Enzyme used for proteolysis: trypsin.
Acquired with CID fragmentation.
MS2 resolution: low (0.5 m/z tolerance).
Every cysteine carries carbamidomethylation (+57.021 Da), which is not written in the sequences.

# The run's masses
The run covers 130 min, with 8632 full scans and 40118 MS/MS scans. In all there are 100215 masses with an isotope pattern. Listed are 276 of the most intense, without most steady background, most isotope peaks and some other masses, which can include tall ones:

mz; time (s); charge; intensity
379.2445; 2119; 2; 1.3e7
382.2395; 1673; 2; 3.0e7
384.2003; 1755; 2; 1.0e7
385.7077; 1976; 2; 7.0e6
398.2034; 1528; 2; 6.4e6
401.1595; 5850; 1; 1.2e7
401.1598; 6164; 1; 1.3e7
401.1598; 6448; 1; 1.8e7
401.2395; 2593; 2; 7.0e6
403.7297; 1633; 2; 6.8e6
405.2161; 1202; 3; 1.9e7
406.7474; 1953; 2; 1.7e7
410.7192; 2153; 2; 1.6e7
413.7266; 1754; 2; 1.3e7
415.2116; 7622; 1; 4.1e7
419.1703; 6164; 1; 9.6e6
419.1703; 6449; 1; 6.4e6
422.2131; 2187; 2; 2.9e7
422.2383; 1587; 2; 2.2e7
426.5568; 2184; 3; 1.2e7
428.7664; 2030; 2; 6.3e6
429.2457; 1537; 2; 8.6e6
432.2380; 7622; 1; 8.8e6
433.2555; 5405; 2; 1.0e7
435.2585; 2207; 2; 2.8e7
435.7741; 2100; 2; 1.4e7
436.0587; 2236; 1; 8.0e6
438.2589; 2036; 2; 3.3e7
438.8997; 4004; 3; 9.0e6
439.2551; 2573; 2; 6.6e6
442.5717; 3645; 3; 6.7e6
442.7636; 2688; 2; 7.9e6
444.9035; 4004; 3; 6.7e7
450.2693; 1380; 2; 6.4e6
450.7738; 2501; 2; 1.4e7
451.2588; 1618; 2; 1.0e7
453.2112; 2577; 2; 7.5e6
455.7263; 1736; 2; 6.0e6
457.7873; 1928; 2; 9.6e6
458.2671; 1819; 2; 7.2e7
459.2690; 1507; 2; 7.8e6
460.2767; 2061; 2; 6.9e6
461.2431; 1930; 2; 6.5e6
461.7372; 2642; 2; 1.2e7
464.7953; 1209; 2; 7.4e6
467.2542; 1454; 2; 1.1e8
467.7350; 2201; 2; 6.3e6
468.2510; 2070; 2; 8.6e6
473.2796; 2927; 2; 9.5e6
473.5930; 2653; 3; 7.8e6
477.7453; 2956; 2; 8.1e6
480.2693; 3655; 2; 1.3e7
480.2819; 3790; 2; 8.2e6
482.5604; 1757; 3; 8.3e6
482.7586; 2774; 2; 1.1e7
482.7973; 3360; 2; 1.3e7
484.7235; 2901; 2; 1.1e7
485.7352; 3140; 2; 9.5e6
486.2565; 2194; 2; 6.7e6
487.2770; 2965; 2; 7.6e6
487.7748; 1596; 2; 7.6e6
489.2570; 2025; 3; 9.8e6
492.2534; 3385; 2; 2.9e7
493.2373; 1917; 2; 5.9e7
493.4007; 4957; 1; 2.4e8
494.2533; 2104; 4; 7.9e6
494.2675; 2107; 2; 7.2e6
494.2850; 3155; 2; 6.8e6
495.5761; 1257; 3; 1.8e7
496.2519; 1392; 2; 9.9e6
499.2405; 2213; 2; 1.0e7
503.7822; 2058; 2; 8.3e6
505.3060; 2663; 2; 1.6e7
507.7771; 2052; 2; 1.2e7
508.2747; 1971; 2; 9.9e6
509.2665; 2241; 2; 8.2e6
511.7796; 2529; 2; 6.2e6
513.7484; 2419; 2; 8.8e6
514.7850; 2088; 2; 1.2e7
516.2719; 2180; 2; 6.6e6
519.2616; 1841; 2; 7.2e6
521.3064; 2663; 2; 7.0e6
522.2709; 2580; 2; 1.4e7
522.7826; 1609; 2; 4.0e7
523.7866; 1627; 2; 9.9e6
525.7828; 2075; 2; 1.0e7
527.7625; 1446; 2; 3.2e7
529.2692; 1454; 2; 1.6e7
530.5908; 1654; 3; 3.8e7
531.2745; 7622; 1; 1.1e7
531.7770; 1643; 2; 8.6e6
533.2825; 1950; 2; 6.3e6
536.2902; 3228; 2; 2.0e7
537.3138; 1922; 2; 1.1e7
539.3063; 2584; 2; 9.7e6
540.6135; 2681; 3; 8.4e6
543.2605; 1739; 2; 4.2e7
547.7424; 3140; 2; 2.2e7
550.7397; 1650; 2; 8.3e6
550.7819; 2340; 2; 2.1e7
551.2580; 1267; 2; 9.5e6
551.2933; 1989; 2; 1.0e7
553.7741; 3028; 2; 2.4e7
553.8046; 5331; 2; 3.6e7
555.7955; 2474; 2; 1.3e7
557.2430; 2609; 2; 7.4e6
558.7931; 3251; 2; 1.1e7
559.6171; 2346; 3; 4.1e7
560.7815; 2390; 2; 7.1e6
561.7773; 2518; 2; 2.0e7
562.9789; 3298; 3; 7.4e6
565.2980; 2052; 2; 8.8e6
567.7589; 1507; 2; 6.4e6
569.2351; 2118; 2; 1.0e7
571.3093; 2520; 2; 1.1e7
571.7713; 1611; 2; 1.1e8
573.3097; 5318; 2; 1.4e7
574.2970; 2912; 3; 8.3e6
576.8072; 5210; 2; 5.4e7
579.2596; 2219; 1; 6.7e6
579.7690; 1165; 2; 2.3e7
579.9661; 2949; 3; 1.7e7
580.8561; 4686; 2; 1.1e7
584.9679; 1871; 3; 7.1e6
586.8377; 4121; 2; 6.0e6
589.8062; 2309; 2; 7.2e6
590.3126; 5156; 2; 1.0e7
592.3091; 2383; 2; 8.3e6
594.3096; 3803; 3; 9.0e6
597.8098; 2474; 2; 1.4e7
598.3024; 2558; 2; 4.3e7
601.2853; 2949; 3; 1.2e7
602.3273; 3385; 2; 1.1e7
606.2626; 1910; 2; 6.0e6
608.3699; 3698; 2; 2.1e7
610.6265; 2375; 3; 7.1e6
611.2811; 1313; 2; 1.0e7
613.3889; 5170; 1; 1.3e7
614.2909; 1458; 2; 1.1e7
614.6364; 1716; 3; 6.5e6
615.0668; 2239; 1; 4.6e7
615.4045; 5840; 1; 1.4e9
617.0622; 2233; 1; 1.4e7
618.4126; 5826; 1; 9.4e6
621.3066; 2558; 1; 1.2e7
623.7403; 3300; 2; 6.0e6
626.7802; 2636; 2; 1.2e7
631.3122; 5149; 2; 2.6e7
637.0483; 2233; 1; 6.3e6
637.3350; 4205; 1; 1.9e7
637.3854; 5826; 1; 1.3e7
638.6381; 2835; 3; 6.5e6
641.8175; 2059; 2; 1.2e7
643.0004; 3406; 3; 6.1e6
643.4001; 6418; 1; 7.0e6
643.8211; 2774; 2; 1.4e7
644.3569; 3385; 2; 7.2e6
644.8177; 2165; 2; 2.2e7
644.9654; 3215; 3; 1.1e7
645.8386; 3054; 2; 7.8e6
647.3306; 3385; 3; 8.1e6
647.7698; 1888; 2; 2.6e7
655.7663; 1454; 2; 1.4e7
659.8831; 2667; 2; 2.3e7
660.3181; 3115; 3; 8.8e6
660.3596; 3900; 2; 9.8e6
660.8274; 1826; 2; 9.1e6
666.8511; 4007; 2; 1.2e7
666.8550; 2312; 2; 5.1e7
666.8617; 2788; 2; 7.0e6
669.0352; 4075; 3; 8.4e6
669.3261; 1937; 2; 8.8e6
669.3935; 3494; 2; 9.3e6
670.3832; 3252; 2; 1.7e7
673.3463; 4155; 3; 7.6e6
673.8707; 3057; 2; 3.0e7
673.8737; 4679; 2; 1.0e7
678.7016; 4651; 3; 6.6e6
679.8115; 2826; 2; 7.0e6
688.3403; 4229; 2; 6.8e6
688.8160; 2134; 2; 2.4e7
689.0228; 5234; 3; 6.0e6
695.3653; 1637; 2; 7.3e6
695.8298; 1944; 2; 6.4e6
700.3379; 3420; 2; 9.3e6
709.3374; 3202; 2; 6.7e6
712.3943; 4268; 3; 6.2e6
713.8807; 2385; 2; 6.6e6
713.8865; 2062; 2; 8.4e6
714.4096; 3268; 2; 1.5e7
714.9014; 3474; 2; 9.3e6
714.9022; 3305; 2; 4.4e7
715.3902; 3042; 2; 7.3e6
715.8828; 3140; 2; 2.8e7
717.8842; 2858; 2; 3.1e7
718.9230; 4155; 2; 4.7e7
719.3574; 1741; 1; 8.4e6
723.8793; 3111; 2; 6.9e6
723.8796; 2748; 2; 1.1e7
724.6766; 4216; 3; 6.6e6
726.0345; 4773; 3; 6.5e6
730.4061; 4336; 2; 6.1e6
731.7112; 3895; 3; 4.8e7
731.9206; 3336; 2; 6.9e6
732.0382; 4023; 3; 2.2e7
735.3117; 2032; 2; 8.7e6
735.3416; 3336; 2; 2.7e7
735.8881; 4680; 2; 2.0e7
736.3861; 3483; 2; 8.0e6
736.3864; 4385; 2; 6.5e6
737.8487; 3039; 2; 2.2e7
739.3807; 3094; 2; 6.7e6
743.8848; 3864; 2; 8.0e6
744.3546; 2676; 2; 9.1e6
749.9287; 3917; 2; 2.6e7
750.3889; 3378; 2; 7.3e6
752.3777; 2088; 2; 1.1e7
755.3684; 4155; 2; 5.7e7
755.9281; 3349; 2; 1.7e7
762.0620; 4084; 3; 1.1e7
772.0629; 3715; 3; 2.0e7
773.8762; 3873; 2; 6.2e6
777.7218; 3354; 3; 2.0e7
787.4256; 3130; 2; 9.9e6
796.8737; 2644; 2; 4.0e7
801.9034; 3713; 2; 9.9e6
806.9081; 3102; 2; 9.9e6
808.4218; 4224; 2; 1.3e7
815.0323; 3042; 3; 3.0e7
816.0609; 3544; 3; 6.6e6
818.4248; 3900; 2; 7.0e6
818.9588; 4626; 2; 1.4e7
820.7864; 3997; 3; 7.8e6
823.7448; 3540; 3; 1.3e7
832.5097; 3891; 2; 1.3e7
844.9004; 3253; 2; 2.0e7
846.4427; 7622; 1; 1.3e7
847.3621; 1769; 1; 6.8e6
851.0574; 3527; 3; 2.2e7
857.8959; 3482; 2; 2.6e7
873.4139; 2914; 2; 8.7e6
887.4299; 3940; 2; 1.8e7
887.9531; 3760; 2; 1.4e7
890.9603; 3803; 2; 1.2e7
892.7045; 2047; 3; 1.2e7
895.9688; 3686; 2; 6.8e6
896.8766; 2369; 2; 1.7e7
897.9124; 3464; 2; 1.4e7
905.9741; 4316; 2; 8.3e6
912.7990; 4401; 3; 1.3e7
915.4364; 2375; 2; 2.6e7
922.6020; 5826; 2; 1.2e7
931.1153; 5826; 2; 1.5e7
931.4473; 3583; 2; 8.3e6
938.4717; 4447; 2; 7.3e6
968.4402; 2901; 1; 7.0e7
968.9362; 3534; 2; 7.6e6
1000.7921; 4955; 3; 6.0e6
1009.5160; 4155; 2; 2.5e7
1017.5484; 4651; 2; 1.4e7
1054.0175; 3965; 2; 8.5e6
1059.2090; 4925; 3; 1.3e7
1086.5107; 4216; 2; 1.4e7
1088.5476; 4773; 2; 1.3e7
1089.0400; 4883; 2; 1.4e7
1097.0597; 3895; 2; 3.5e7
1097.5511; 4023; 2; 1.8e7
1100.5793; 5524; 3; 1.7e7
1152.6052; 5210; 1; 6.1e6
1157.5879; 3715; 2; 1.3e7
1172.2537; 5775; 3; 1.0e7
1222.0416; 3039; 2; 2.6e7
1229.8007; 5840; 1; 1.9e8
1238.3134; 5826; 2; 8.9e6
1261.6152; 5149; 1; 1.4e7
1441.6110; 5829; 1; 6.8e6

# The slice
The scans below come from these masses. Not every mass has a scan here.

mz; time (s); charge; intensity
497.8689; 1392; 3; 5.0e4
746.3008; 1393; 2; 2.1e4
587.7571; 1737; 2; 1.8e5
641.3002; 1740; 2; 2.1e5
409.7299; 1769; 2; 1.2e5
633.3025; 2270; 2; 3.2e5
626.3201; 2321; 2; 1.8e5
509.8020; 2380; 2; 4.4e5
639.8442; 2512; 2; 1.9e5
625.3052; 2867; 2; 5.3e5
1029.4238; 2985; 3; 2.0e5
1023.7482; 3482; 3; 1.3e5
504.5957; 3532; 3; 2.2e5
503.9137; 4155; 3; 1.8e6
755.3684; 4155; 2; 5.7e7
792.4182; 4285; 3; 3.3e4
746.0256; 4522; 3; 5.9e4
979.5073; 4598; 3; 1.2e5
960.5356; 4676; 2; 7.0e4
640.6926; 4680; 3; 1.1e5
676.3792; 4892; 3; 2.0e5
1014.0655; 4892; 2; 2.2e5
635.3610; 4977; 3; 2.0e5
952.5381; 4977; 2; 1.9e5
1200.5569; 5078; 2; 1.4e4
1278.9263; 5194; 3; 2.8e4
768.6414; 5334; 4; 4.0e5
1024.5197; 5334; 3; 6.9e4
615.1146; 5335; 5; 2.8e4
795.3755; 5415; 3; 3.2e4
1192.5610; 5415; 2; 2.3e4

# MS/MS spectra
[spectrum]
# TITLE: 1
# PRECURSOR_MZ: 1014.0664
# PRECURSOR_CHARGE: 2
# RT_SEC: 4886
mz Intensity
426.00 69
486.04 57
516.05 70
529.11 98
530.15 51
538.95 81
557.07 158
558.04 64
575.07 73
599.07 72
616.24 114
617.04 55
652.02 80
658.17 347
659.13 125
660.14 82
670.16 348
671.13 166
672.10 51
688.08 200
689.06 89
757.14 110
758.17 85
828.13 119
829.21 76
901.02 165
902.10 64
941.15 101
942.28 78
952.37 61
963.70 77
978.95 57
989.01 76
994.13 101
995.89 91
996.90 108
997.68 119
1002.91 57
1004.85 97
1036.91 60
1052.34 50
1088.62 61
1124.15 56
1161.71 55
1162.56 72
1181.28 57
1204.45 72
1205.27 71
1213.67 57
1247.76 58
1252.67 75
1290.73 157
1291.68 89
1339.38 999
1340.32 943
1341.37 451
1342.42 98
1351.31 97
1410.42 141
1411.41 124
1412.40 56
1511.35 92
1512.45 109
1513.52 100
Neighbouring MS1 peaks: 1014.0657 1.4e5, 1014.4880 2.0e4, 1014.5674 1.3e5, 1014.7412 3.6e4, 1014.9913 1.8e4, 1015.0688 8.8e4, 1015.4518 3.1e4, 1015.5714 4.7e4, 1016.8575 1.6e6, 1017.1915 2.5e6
Match: IISMATAPSDVLAVELLQR
Probability correct: 99%
Lower-ranked matches: none
Marked peaks:
b5: 516.05
y4: 529.11
b6-H2O: 599.07
y5: 658.17
y5+i: 659.13
y12²⁺ or b7-H2O: 670.16
b7: 688.08
b7+i: 689.06
y6: 757.14
y7: 828.13
y7+i: 829.21
y17²⁺: 901.02
y8: 941.15
y8+i: 942.28
precursor-H2O²⁺: 1004.85
b12-H2O: 1181.28
y12: 1339.38
y12+i: 1340.32
b14-H2O: 1351.31
y13: 1410.42
y13+i: 1411.41
y14: 1511.35

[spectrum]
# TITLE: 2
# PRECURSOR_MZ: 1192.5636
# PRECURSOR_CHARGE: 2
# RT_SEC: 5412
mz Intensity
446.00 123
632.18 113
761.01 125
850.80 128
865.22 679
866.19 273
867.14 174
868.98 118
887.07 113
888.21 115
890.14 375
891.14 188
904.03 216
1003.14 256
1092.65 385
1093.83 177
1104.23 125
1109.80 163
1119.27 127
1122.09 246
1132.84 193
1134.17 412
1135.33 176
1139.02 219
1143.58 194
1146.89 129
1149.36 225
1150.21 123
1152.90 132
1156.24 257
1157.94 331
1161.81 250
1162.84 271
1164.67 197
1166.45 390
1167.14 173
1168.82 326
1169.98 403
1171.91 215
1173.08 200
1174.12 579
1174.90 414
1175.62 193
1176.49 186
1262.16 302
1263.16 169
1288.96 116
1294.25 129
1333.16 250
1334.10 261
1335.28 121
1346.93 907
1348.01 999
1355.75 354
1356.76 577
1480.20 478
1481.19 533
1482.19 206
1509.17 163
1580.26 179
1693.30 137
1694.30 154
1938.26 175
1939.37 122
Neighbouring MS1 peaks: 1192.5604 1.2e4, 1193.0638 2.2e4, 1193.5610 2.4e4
Match: SLGSTGGMNVFAQMIEEADGLEK
Probability correct: 99%
Lower-ranked matches: none
Marked peaks:
y4 or b5: 446.00
y6: 632.18
y7: 761.01
b10-NH3: 887.07
y8: 890.14
y8+i: 891.14
b10: 904.03
y9: 1003.14
y21²⁺: 1092.65
b12-H2O: 1104.23
b12: 1122.09
y10: 1134.17
y10+i: 1135.33
y11: 1262.16
y11+i: 1263.16
y12: 1333.16
y12+i: 1334.10
y13: 1480.20
y13+i: 1481.19

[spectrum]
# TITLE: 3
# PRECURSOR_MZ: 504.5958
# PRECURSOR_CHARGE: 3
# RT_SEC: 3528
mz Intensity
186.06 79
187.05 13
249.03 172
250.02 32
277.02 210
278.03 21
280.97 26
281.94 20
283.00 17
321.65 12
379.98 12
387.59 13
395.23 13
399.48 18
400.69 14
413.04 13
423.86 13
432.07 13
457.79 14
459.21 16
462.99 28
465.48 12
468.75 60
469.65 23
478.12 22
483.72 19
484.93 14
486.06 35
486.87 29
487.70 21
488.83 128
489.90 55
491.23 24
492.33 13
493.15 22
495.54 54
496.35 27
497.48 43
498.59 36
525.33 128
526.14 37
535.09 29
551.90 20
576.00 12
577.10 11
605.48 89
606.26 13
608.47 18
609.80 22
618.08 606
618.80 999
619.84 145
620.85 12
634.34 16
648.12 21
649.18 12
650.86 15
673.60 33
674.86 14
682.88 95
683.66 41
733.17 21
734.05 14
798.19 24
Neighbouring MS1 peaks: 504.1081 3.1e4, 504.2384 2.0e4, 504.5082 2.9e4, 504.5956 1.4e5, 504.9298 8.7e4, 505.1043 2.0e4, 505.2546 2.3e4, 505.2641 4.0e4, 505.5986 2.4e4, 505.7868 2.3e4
Match: FEWLCQLYKPK
Probability correct: 99%
Lower-ranked matches: none
Marked peaks:
a2: 249.03
b2: 277.02
b3: 462.99
y7²⁺: 468.75
b7²⁺: 488.83
y8²⁺: 525.33
y4: 535.09
y9²⁺: 618.80
y5: 648.12
y10²⁺: 682.88

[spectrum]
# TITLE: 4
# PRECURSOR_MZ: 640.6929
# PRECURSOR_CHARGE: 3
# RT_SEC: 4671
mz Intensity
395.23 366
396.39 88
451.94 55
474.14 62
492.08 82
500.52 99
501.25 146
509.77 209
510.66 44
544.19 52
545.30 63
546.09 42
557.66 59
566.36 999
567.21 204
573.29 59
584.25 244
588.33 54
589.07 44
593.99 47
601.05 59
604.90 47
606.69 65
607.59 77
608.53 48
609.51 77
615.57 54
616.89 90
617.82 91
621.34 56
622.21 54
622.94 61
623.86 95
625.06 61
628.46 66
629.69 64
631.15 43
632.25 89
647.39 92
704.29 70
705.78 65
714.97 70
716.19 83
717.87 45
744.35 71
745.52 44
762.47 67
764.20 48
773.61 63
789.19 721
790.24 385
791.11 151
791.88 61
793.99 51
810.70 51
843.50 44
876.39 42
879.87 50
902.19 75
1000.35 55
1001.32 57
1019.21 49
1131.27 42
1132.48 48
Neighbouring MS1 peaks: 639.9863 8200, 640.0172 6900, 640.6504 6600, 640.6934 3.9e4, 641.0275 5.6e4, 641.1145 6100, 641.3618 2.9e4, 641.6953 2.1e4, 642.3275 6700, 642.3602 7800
Match: YAVVSAIAATAIPSLVM[Oxidation]AR
Probability correct: 99%
Lower-ranked matches: none
Marked peaks:
y7²⁺: 395.23
y4: 492.08
b11-H2O²⁺: 500.52
b11²⁺: 509.77
b12²⁺: 566.36
b7: 704.29
y15²⁺: 744.35
y7: 789.19
y7+i: 790.24
y16²⁺: 793.99
y17²⁺: 843.50

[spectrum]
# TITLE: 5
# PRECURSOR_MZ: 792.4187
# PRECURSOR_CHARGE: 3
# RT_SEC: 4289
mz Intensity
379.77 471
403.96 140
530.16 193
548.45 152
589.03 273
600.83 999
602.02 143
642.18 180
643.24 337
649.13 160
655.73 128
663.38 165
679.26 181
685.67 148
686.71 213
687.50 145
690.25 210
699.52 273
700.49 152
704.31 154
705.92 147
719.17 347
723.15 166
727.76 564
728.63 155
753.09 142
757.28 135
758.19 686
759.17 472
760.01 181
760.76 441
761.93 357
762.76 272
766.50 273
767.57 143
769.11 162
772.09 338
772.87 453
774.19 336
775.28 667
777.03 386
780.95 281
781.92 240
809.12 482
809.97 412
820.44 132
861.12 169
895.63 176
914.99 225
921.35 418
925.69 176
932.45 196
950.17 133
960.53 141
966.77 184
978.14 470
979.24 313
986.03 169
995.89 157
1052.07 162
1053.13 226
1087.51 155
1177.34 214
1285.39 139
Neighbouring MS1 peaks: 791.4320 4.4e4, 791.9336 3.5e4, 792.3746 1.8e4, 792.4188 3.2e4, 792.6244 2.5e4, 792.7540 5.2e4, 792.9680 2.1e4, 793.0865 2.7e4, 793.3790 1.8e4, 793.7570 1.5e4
Match: NSLYIQEHADIIGYPIYLPR
Probability correct: 90%
Lower-ranked matches: none
Marked peaks:
y6²⁺: 379.77
y4-H2O: 530.16
y5-H2O or b11²⁺: 643.24
b12-H2O²⁺: 690.25
b12²⁺: 699.52
b6: 719.17
b13²⁺: 727.76
y6: 758.19
b14²⁺: 809.12
y7: 921.35
y8: 978.14
y8+i: 979.24
b17²⁺: 995.89
y18²⁺: 1087.51

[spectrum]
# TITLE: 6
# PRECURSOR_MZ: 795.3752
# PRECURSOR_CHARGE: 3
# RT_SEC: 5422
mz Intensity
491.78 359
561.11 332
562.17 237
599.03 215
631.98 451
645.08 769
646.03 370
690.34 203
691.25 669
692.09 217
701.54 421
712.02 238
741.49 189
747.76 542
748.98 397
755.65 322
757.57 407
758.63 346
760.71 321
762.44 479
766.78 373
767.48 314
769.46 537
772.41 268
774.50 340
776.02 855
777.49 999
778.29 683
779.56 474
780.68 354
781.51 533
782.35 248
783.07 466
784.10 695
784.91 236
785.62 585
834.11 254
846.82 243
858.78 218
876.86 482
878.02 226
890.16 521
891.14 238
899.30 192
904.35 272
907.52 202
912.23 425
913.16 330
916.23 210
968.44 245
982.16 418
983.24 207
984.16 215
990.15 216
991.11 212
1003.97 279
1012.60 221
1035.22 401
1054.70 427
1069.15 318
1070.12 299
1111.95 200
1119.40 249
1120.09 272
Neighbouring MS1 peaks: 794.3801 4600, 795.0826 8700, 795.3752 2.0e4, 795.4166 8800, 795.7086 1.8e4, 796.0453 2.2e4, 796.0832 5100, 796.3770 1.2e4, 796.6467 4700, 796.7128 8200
Match: SLGSTGGMNVFAQMIEEADGLEK
Probability correct: 90%
Lower-ranked matches: none
Marked peaks:
y5: 561.11
y6 or y11²⁺: 631.98
b14²⁺ or b8: 691.25
b15²⁺: 747.76
b17²⁺: 876.86
y8: 890.16
y8+i: 891.14
b18²⁺: 912.23
b21²⁺: 1054.70
b22²⁺: 1119.40

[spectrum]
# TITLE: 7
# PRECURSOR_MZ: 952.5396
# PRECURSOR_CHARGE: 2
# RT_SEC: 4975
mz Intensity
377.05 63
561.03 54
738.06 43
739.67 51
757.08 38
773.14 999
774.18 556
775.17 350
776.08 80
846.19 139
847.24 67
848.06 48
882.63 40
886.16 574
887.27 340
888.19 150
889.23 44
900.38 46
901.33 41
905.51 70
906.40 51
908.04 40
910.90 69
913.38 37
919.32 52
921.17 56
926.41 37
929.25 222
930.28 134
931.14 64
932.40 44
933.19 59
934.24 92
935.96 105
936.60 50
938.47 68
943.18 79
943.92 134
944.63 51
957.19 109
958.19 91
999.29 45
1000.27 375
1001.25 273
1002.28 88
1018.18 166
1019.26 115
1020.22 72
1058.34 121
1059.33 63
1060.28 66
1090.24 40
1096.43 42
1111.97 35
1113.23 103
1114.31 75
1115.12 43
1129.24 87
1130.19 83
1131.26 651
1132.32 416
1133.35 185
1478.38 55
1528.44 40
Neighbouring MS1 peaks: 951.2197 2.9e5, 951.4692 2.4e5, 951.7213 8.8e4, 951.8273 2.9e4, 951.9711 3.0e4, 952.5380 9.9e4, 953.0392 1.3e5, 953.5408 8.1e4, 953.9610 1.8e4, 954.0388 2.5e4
Match: YAVVSAIAATAIPSLVMAR
Probability correct: 90%
Lower-ranked matches: none
Marked peaks:
y3: 377.05
b8-H2O: 757.08
y7: 773.14
y7+i: 774.18
b9: 846.19
b9+i: 847.24
y8: 886.16
y8+i: 887.27
b10-H2O: 929.25
b10-H2O+i: 930.28
precursor-H2O²⁺: 943.18
y9: 957.19
b11-H2O: 1000.27
b11-H2O+i: 1001.25
b11: 1018.18
b11+i: 1019.26
y10: 1058.34
y10+i: 1059.33
b12-H2O: 1113.23
b12-H2O+i: 1114.31
y11: 1129.24
b12: 1131.26
b12+i: 1132.32

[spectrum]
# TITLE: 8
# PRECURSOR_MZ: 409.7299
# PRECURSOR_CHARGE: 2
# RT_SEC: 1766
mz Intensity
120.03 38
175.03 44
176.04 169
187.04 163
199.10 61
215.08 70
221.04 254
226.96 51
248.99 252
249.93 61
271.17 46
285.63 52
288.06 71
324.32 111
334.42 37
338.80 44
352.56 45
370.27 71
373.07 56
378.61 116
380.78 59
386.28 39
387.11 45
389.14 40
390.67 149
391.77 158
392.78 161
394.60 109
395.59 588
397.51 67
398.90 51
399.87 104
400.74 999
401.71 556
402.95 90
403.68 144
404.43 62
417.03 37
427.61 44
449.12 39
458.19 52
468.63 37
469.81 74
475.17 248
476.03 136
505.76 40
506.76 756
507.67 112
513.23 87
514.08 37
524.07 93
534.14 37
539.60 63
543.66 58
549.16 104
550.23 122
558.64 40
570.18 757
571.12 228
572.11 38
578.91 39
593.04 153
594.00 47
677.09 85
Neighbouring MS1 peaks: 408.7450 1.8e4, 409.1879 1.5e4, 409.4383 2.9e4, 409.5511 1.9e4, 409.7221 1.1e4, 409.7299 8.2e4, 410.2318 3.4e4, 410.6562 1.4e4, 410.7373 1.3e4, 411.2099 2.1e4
Match: FTGPQIR
Probability correct: 45%
Lower-ranked matches: none
Marked peaks:
y1: 175.03
a2: 221.04
b2: 248.99
y2-NH3: 271.17
precursor-H2O²⁺: 400.74
y4: 513.23
y5: 570.18
y5+i: 571.12

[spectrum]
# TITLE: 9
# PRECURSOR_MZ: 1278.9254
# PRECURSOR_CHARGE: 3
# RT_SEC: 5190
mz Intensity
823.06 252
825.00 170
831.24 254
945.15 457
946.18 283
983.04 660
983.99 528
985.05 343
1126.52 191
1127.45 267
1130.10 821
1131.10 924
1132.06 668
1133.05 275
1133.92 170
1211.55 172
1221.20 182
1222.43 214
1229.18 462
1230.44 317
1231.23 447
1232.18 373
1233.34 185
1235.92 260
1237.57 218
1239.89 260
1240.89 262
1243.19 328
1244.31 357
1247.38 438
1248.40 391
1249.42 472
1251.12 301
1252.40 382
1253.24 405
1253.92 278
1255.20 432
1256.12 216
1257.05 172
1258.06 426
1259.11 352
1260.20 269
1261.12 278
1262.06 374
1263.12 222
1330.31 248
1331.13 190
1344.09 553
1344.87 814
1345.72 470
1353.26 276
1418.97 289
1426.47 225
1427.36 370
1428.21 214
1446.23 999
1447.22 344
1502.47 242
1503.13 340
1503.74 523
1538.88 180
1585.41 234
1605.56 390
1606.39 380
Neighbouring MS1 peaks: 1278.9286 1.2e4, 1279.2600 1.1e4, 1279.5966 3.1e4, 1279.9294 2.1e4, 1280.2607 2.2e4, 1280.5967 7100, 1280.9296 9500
Match: VFADTLLANPDAENIYTSNVEGGLTVFCPMDDAM[Oxidation]K
Probability correct: 30%
Lower-ranked matches: VFADTLLANPDAENIYTSNVEGGLTVFCPM[Oxidation]DDAMK - 25%
Marked peaks (first sequence):
y7: 823.06
b8: 831.24
b9: 945.15
b9+i: 946.18
y8: 983.04
y8+i: 983.99
y9: 1130.10
y10: 1229.18
y22²⁺: 1239.89
b24²⁺: 1253.24
y11: 1330.31
y11+i: 1331.13
b26-H2O²⁺: 1344.09
b26²⁺: 1353.26
b27²⁺ or y12-NH3: 1426.47
y27²⁺: 1502.47

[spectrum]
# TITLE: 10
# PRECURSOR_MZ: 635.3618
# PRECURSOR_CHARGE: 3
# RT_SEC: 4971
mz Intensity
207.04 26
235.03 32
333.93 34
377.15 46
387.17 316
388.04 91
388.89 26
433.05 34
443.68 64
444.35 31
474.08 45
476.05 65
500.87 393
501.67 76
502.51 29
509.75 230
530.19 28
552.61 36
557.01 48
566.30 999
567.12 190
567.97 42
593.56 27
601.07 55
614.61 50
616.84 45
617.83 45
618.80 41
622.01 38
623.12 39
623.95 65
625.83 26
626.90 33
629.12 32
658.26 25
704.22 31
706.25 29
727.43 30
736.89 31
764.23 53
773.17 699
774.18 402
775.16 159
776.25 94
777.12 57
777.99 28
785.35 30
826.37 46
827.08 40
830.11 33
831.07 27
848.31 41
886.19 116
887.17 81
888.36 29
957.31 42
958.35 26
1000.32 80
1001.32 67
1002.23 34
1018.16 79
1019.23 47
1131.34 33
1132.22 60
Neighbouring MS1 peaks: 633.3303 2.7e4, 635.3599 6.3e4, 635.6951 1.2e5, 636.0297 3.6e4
Same neutral mass as scan 7, at another charge and at about the same time. The peaks in common include scan 7's b12, y7, y8 and y9.
Match: YAVVSAIAATAIPSLVMAR
Probability correct: 99%
Lower-ranked matches: none
Marked peaks:
b3: 333.93
y7²⁺: 387.17
b4: 433.05
b10²⁺: 474.08
y4: 476.05
b11-H2O²⁺: 500.87
b11²⁺: 509.75
b12²⁺: 566.30
b13²⁺: 614.61
b7: 704.22
b16²⁺: 764.23
y7: 773.17
y7+i: 774.18
y8: 886.19
y8+i: 887.17
y9: 957.31
y9+i: 958.35
b11-H2O: 1000.32
b12: 1131.34

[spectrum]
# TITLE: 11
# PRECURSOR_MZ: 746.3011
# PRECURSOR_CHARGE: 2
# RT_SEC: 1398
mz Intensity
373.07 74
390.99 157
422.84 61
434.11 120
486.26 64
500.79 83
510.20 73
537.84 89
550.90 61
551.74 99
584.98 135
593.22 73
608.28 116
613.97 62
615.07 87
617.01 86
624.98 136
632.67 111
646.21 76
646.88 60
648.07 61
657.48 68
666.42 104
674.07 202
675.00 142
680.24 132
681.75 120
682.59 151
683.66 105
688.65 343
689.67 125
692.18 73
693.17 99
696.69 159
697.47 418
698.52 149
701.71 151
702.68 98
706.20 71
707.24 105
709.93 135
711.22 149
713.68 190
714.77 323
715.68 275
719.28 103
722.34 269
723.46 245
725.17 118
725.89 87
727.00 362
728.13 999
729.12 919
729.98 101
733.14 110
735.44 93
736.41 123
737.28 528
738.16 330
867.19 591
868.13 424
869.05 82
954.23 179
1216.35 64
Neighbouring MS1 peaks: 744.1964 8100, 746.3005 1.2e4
Match: DCDFSPGQSEGHR
Probability correct: 99%
Lower-ranked matches: none
Marked peaks:
b3-H2O: 373.07
b3: 390.99
y8²⁺: 434.11
a4: 510.20
b4: 537.84
y5: 584.98
b5: 624.98
y12²⁺: 688.65
precursor-H2O²⁺: 737.28
y8: 867.19
y8+i: 868.13
y9: 954.23
y11: 1216.35

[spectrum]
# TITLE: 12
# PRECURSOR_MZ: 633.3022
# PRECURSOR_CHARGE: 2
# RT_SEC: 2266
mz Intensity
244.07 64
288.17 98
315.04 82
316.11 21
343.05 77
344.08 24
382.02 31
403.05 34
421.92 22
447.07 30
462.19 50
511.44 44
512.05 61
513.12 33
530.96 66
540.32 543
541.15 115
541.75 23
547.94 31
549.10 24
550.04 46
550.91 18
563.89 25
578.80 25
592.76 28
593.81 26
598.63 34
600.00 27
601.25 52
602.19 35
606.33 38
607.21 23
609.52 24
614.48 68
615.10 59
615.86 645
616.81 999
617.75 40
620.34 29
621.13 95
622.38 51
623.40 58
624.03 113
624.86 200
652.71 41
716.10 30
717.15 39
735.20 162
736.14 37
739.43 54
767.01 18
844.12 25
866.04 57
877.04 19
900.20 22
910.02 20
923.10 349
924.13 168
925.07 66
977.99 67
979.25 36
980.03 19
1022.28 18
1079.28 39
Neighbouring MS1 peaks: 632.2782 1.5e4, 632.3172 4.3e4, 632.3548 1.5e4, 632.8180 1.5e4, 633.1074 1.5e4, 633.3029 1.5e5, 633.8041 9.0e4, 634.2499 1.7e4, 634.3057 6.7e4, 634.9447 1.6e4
Match: SVGVGMNAM[Oxidation]DLR
Probability correct: 99%
Lower-ranked matches: none
Marked peaks:
b3: 244.07
y2: 288.17
a4: 315.04
b4: 343.05
b5-H2O: 382.02
y3: 403.05
y10²⁺: 540.32
y4: 550.04
y4+i: 550.91
y5: 621.13
precursor-H2O²⁺: 624.03
b8: 716.10
y6-H2O: 717.15
y6: 735.20
y6+i: 736.14
y8: 923.10
y8+i: 924.13
y9: 1022.28
y10: 1079.28

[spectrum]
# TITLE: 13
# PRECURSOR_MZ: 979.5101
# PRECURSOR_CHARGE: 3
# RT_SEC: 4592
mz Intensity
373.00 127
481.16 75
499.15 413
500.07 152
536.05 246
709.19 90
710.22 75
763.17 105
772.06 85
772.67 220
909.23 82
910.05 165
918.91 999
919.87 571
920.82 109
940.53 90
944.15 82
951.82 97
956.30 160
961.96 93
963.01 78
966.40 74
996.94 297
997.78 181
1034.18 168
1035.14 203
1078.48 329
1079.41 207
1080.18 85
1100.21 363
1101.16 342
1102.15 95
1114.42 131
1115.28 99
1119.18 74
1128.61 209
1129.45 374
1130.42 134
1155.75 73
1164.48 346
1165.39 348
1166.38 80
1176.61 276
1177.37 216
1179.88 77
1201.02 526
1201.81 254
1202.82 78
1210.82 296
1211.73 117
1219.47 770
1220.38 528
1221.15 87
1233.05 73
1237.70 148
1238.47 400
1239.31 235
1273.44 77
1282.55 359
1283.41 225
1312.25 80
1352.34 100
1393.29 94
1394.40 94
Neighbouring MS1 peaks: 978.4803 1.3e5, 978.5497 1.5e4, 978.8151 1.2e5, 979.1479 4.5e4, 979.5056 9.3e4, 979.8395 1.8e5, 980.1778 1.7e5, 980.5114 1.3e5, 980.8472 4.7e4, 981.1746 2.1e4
Match: GSIGFFATYRPPVPLDVYSCPIPPASK
Probability correct: 99%
Lower-ranked matches: none
Marked peaks:
y5-H2O: 481.16
y5: 499.15
y5+i: 500.07
y7: 709.19
y14²⁺: 772.67
y17²⁺: 918.91
y9: 956.30
y18²⁺: 996.94
y19²⁺: 1078.48
b20²⁺: 1114.42
y20²⁺: 1129.45
y21-H2O²⁺: 1155.75
y21²⁺: 1164.48
b22-H2O²⁺: 1210.82
b22²⁺: 1219.47
y22²⁺: 1238.47
b25²⁺: 1352.34

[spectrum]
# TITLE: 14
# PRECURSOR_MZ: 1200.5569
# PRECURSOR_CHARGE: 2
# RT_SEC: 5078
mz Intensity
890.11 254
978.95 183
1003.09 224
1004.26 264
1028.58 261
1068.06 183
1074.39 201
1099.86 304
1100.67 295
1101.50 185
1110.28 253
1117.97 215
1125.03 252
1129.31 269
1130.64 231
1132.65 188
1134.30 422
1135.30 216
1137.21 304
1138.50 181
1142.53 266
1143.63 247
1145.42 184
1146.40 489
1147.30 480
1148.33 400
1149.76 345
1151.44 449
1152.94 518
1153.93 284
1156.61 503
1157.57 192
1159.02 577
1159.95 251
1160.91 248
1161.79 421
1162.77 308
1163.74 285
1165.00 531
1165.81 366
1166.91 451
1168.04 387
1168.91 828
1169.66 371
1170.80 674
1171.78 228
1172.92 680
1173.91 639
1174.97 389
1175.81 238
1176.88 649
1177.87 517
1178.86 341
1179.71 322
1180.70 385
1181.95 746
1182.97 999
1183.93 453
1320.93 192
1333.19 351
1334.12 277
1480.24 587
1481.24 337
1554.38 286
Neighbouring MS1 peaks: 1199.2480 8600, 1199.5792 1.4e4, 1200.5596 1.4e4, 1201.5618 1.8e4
Match: SLGSTGGM[Oxidation]NVFAQMIEEADGLEK
Probability correct: 90%
Lower-ranked matches: none
Marked peaks:
y19²⁺: 1028.58
y10: 1134.30
y10+i: 1135.30
b12: 1138.50

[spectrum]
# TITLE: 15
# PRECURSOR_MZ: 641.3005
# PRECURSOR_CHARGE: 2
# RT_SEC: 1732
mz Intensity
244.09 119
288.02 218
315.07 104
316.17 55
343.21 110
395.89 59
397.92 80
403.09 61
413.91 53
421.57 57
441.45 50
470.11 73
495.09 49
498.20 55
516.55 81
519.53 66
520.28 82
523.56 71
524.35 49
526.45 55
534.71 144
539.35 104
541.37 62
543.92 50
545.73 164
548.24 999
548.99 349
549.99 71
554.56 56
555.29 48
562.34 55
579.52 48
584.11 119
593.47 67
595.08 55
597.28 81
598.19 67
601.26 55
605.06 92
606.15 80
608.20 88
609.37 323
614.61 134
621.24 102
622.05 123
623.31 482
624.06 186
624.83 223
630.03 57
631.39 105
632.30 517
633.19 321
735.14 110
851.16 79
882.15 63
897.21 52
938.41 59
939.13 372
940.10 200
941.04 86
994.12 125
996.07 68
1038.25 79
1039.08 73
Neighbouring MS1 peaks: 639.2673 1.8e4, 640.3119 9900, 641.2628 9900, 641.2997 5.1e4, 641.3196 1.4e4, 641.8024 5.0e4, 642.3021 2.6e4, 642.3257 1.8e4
Compared with scan 12, this peptide measures about 16.00 Da heavier. Recurring here: that scan's b3, b4, y2, y3, y5 and y6. Moved by the same mass, divided by the ion's charge: scan 12's y8 to 939.13, y9 to 1038.25, y10²⁺ to 548.24.
Match: SVGVGM[Oxidation]NAM[Oxidation]DLR
Probability correct: 99%
Lower-ranked matches: none
Marked peaks:
b3: 244.09
y2: 288.02
a4: 315.07
b4: 343.21
y3: 403.09
y8²⁺: 470.11
y9²⁺: 519.53
y10²⁺: 548.24
y5: 621.24
precursor-H2O²⁺: 632.30
y6: 735.14
y7: 882.15
y8: 939.13
y8+i: 940.10
b10: 994.12
y9: 1038.25

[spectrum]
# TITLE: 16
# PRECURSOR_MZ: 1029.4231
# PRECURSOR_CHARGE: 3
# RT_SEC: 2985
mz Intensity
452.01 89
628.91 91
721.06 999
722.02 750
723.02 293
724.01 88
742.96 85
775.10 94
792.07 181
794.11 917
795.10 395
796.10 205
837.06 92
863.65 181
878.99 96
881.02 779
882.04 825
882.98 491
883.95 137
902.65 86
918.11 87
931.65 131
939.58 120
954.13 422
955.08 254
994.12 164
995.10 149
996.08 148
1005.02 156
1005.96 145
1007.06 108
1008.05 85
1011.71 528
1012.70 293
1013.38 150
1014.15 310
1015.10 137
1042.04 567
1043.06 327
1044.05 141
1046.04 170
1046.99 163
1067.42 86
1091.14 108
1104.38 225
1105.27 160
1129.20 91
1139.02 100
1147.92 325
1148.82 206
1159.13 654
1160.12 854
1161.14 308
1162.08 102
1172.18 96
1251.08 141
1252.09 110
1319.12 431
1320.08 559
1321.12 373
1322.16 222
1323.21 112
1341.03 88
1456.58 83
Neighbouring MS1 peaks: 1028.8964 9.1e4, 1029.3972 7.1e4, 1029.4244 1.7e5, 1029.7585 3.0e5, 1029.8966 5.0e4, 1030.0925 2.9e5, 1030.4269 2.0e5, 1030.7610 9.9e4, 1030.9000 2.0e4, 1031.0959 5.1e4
Match: QGCPDAYSYPQDDQTSTFACPSGTNYR
Probability correct: 90%
Lower-ranked matches: none
Marked peaks:
y3: 452.01
b6: 628.91
b7-NH3: 775.10
b7: 792.07
y7: 794.11
b15²⁺: 863.65
b8: 878.99
y8: 954.13
y8+i: 955.08
b9: 1042.04
b9+i: 1043.06
y19²⁺: 1104.38
y20²⁺: 1147.92
y10: 1172.18
b26²⁺: 1456.58

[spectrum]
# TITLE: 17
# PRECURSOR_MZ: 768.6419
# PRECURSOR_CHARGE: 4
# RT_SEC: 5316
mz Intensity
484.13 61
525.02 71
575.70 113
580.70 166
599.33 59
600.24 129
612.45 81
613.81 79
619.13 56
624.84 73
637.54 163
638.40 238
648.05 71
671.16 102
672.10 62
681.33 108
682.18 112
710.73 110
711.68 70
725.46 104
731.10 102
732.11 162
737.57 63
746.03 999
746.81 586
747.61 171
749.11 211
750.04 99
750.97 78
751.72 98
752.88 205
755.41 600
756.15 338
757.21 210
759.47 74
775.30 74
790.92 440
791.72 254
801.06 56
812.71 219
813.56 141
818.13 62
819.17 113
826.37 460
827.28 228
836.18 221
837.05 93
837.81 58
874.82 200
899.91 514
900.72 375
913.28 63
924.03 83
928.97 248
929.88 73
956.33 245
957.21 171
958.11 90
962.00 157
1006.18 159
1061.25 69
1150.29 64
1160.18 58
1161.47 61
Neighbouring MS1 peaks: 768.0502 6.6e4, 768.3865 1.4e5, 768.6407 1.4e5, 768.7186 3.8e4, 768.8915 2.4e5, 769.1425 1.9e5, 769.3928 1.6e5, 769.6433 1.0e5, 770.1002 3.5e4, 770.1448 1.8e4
Match: TSVYNALSPQVLM[Oxidation]AAFNVPEDIVHHFR
Probability correct: 99%
Lower-ranked matches: none
Marked peaks:
y10²⁺: 624.84
y17³⁺: 671.16
b13²⁺: 710.73
b14-H2O²⁺: 737.57
y19³⁺ or b14²⁺: 746.03
y12²⁺: 755.41
y13²⁺: 790.92
y14²⁺: 826.37
y15²⁺: 899.91
y24³⁺: 928.97
b18²⁺ or y25³⁺: 962.00
y17²⁺: 1006.18

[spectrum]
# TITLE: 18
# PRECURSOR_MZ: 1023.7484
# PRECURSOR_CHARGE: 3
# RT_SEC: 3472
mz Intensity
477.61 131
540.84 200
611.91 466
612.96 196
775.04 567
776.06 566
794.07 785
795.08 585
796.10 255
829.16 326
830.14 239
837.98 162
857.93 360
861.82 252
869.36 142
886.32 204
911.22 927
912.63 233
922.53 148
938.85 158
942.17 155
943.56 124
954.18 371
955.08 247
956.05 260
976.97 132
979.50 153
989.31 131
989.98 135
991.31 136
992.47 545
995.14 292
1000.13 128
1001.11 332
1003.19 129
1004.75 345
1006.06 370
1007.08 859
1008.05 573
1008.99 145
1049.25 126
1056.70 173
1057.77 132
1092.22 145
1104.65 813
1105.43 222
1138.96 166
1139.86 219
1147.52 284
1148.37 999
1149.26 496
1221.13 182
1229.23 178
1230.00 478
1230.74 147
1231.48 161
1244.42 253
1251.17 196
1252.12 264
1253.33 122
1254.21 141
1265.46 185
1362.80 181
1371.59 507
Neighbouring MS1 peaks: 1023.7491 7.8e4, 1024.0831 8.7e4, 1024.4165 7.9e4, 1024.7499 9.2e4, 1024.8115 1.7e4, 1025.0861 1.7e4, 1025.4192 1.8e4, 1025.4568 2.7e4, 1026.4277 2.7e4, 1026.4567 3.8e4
Against scan 16, the neutral mass is about 17.02 Da lighter. Recurring here: that scan's y7, y8, y19²⁺ and y20²⁺. Moved by the same mass: scan 16's b6 to 611.91, b7 to 775.04.
Match: [Gln->pyro-Glu]-QGCPDAYSYPQDDQTSTFACPSGTNYR
Probability correct: 90%
Lower-ranked matches: none
Marked peaks:
y8²⁺: 477.61
b5: 540.84
b6: 611.91
b6+i: 612.96
b7: 775.04
y7: 794.07
y8: 954.18
y8+i: 955.08
b19-H2O²⁺: 1049.25
y19²⁺: 1104.65
y20²⁺: 1148.37
y21²⁺: 1229.23
b22²⁺: 1230.74

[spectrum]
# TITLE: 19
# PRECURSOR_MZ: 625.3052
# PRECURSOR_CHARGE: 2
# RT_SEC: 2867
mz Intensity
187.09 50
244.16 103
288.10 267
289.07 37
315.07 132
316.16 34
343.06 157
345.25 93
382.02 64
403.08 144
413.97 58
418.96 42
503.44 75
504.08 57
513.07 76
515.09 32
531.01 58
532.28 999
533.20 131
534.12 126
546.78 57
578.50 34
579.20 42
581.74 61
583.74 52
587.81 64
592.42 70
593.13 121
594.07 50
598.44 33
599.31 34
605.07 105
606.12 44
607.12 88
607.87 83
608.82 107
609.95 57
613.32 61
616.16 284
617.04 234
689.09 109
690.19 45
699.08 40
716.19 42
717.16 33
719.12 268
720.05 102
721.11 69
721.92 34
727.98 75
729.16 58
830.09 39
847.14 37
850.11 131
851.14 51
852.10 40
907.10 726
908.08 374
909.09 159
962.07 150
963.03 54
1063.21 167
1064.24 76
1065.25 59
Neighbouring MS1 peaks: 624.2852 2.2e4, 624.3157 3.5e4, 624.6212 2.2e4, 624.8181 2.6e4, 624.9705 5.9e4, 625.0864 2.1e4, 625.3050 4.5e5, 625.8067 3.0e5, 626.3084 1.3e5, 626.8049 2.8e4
Against scan 12, the neutral mass is about 15.99 Da lighter. Recurring here: that scan's b3, b4, b8, y2 and y3. Shifted by that mass, divided by the ion's charge: that scan's y5 to 605.07, y6 to 719.12, y8 to 907.10, y10 to 1063.21, y10²⁺ to 532.28.
Match: SVGVGMNAMDLR
Probability correct: 99%
Lower-ranked matches: none
Marked peaks:
b2: 187.09
b3: 244.16
y2: 288.10
a4: 315.07
b4: 343.06
b5-H2O: 382.02
y3: 403.08
b6-H2O: 513.07
b6: 531.01
y10²⁺: 532.28
y11²⁺: 581.74
y5: 605.07
y5+i: 606.12
precursor-H2O²⁺: 616.16
b8-NH3: 699.08
b8: 716.19
y6: 719.12
y6+i: 720.05
b9-NH3: 830.09
b9: 847.14
y7: 850.11
y7+i: 851.14
y8: 907.10
y8+i: 908.08
b10: 962.07
b10+i: 963.03
y10: 1063.21
y10+i: 1064.24

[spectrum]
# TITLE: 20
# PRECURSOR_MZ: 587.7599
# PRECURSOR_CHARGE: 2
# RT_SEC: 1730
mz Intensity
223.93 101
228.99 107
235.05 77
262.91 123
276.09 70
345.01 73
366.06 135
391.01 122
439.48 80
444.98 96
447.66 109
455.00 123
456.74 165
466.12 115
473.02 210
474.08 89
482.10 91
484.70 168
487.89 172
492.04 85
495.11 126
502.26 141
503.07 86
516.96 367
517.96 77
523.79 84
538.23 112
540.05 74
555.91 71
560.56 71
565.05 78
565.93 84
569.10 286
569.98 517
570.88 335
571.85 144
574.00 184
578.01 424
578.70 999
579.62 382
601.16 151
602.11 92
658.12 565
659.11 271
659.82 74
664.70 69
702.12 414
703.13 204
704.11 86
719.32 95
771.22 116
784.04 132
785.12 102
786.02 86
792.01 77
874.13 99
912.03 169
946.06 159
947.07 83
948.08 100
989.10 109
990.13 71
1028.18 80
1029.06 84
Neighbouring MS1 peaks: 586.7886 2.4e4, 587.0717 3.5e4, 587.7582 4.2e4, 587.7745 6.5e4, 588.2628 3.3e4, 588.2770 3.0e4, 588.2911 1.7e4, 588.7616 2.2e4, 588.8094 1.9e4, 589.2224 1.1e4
Match: LDDEPDDIDK
Probability correct: 90%
Lower-ranked matches: none
Marked peaks:
b2: 228.99
a4: 444.98
b4-H2O: 455.00
b4: 473.02
b4+i: 474.08
b5: 569.98
precursor-H2O²⁺: 578.70
y6: 702.12
y6+i: 703.13
y8: 946.06
y8+i: 947.07
b9: 1028.18

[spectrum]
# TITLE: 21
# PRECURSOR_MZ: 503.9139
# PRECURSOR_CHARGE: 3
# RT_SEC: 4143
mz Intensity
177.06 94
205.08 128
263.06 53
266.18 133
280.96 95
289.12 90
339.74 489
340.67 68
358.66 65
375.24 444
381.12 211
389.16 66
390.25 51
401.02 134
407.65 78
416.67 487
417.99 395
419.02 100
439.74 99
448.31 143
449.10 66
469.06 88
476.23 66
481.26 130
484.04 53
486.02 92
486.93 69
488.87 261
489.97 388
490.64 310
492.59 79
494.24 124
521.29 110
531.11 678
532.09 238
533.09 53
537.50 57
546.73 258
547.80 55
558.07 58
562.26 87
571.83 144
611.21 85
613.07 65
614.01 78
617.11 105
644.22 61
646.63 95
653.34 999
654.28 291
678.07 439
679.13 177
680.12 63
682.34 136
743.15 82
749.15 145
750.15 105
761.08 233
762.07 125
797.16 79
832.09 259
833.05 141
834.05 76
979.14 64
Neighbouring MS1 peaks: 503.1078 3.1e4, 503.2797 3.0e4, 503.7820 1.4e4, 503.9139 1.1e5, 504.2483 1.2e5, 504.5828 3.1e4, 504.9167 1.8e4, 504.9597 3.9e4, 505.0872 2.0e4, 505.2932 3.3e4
Match: GFYTYEAFIEAAK
Probability correct: 99%
Lower-ranked matches: none
Marked peaks:
y5²⁺: 266.18
y3: 289.12
y6²⁺: 339.74
y7²⁺: 375.24
b6²⁺: 381.12
y4-NH3: 401.02
b7-H2O²⁺: 407.65
b7²⁺: 416.67
y4: 417.99
y4+i: 419.02
y8²⁺: 439.74
b4: 469.06
b8²⁺: 489.97
y9²⁺: 521.29
y5: 531.11
y5+i: 532.09
b9-H2O²⁺: 537.50
b9²⁺: 546.73
y10²⁺: 571.83
b10²⁺: 611.21
b5-H2O: 614.01
y11-H2O²⁺: 644.22
b11²⁺: 646.63
y11²⁺: 653.34
y6: 678.07
y6+i: 679.13
b12²⁺: 682.34
y7: 749.15
b6: 761.08
b6+i: 762.07
b7: 832.09
b7+i: 833.05
b8: 979.14

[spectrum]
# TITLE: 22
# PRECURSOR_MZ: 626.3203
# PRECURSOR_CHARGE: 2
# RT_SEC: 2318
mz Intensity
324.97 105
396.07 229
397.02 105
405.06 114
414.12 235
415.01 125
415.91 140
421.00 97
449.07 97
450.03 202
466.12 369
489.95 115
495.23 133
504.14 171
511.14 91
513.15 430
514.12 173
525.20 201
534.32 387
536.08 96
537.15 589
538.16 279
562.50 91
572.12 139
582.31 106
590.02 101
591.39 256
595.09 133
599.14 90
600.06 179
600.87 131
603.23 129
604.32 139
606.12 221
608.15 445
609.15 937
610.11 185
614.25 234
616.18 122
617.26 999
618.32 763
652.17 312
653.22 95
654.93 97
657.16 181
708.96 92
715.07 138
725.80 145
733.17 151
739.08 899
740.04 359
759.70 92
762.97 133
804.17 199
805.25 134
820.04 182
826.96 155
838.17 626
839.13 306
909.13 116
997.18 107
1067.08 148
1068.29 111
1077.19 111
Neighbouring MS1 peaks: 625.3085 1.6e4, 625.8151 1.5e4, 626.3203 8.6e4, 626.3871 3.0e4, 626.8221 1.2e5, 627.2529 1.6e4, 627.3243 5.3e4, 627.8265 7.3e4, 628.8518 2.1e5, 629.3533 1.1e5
Match: AIASAVSDSFQR
Probability correct: 99%
Lower-ranked matches: none
Marked peaks:
b4-H2O: 324.97
b5-H2O: 396.07
b5: 414.12
y3: 450.03
b6-H2O: 495.23
b6: 513.15
b6+i: 514.12
y10²⁺: 534.32
y4: 537.15
y4+i: 538.16
precursor-H2O²⁺: 617.26
y5: 652.17
y5+i: 653.22
y6: 739.08
y6+i: 740.04
y7: 838.17
y7+i: 839.13

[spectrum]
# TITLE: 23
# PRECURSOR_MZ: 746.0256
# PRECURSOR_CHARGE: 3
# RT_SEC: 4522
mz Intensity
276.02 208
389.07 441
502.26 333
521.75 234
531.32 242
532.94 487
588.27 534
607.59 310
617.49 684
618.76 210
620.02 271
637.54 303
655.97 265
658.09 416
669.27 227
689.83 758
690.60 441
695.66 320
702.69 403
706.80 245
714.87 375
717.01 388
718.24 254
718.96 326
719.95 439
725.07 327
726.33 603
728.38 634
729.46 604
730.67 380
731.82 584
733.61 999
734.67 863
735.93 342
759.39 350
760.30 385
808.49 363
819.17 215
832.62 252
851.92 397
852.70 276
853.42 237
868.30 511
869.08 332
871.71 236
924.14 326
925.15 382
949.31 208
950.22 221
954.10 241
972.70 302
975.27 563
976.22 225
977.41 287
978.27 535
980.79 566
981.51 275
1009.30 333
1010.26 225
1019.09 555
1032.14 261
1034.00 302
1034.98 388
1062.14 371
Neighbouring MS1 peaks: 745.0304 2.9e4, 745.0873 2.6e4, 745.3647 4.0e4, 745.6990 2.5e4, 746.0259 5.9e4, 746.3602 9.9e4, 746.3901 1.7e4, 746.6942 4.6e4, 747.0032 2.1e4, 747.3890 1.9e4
Match: TVEYNEYYLGQMNELLTR
Probability correct: 98%
Lower-ranked matches: none
Marked peaks:
y2: 276.02
y3: 389.07
y4: 502.26
y9²⁺: 531.32
b9²⁺ or y10²⁺: 588.27
y11²⁺: 669.27
b14²⁺: 868.30
y15²⁺: 954.10

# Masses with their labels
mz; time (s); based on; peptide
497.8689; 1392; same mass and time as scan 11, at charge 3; DCDFSPGQSEGHR
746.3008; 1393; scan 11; DCDFSPGQSEGHR
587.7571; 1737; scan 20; LDDEPDDIDK
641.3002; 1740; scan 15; SVGVGM[Oxidation]NAM[Oxidation]DLR
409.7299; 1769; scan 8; FTGPQIR (only a guess)
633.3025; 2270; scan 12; SVGVGMNAM[Oxidation]DLR
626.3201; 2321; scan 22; AIASAVSDSFQR
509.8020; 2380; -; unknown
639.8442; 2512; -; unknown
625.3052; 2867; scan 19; SVGVGMNAMDLR
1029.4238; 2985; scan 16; QGCPDAYSYPQDDQTSTFACPSGTNYR
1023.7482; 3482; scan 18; [Gln->pyro-Glu]-QGCPDAYSYPQDDQTSTFACPSGTNYR
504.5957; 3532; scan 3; FEWLCQLYKPK
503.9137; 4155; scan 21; GFYTYEAFIEAAK
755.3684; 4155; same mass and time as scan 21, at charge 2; GFYTYEAFIEAAK
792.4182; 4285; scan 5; NSLYIQEHADIIGYPIYLPR
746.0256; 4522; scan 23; TVEYNEYYLGQMNELLTR
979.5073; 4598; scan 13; GSIGFFATYRPPVPLDVYSCPIPPASK
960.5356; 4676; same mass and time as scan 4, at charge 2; YAVVSAIAATAIPSLVM[Oxidation]AR
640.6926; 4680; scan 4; YAVVSAIAATAIPSLVM[Oxidation]AR
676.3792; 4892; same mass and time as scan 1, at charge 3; IISMATAPSDVLAVELLQR
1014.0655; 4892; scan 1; IISMATAPSDVLAVELLQR
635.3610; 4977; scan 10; YAVVSAIAATAIPSLVMAR
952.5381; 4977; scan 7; YAVVSAIAATAIPSLVMAR
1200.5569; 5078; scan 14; SLGSTGGM[Oxidation]NVFAQMIEEADGLEK
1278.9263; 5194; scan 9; VFADTLLANPDAENIYTSNVEGGLTVFCPMDDAM[Oxidation]K (only a guess)
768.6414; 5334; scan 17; TSVYNALSPQVLM[Oxidation]AAFNVPEDIVHHFR
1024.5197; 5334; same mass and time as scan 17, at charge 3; TSVYNALSPQVLM[Oxidation]AAFNVPEDIVHHFR
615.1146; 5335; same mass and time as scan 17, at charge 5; TSVYNALSPQVLM[Oxidation]AAFNVPEDIVHHFR
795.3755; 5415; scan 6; SLGSTGGMNVFAQMIEEADGLEK
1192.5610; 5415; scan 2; SLGSTGGMNVFAQMIEEADGLEK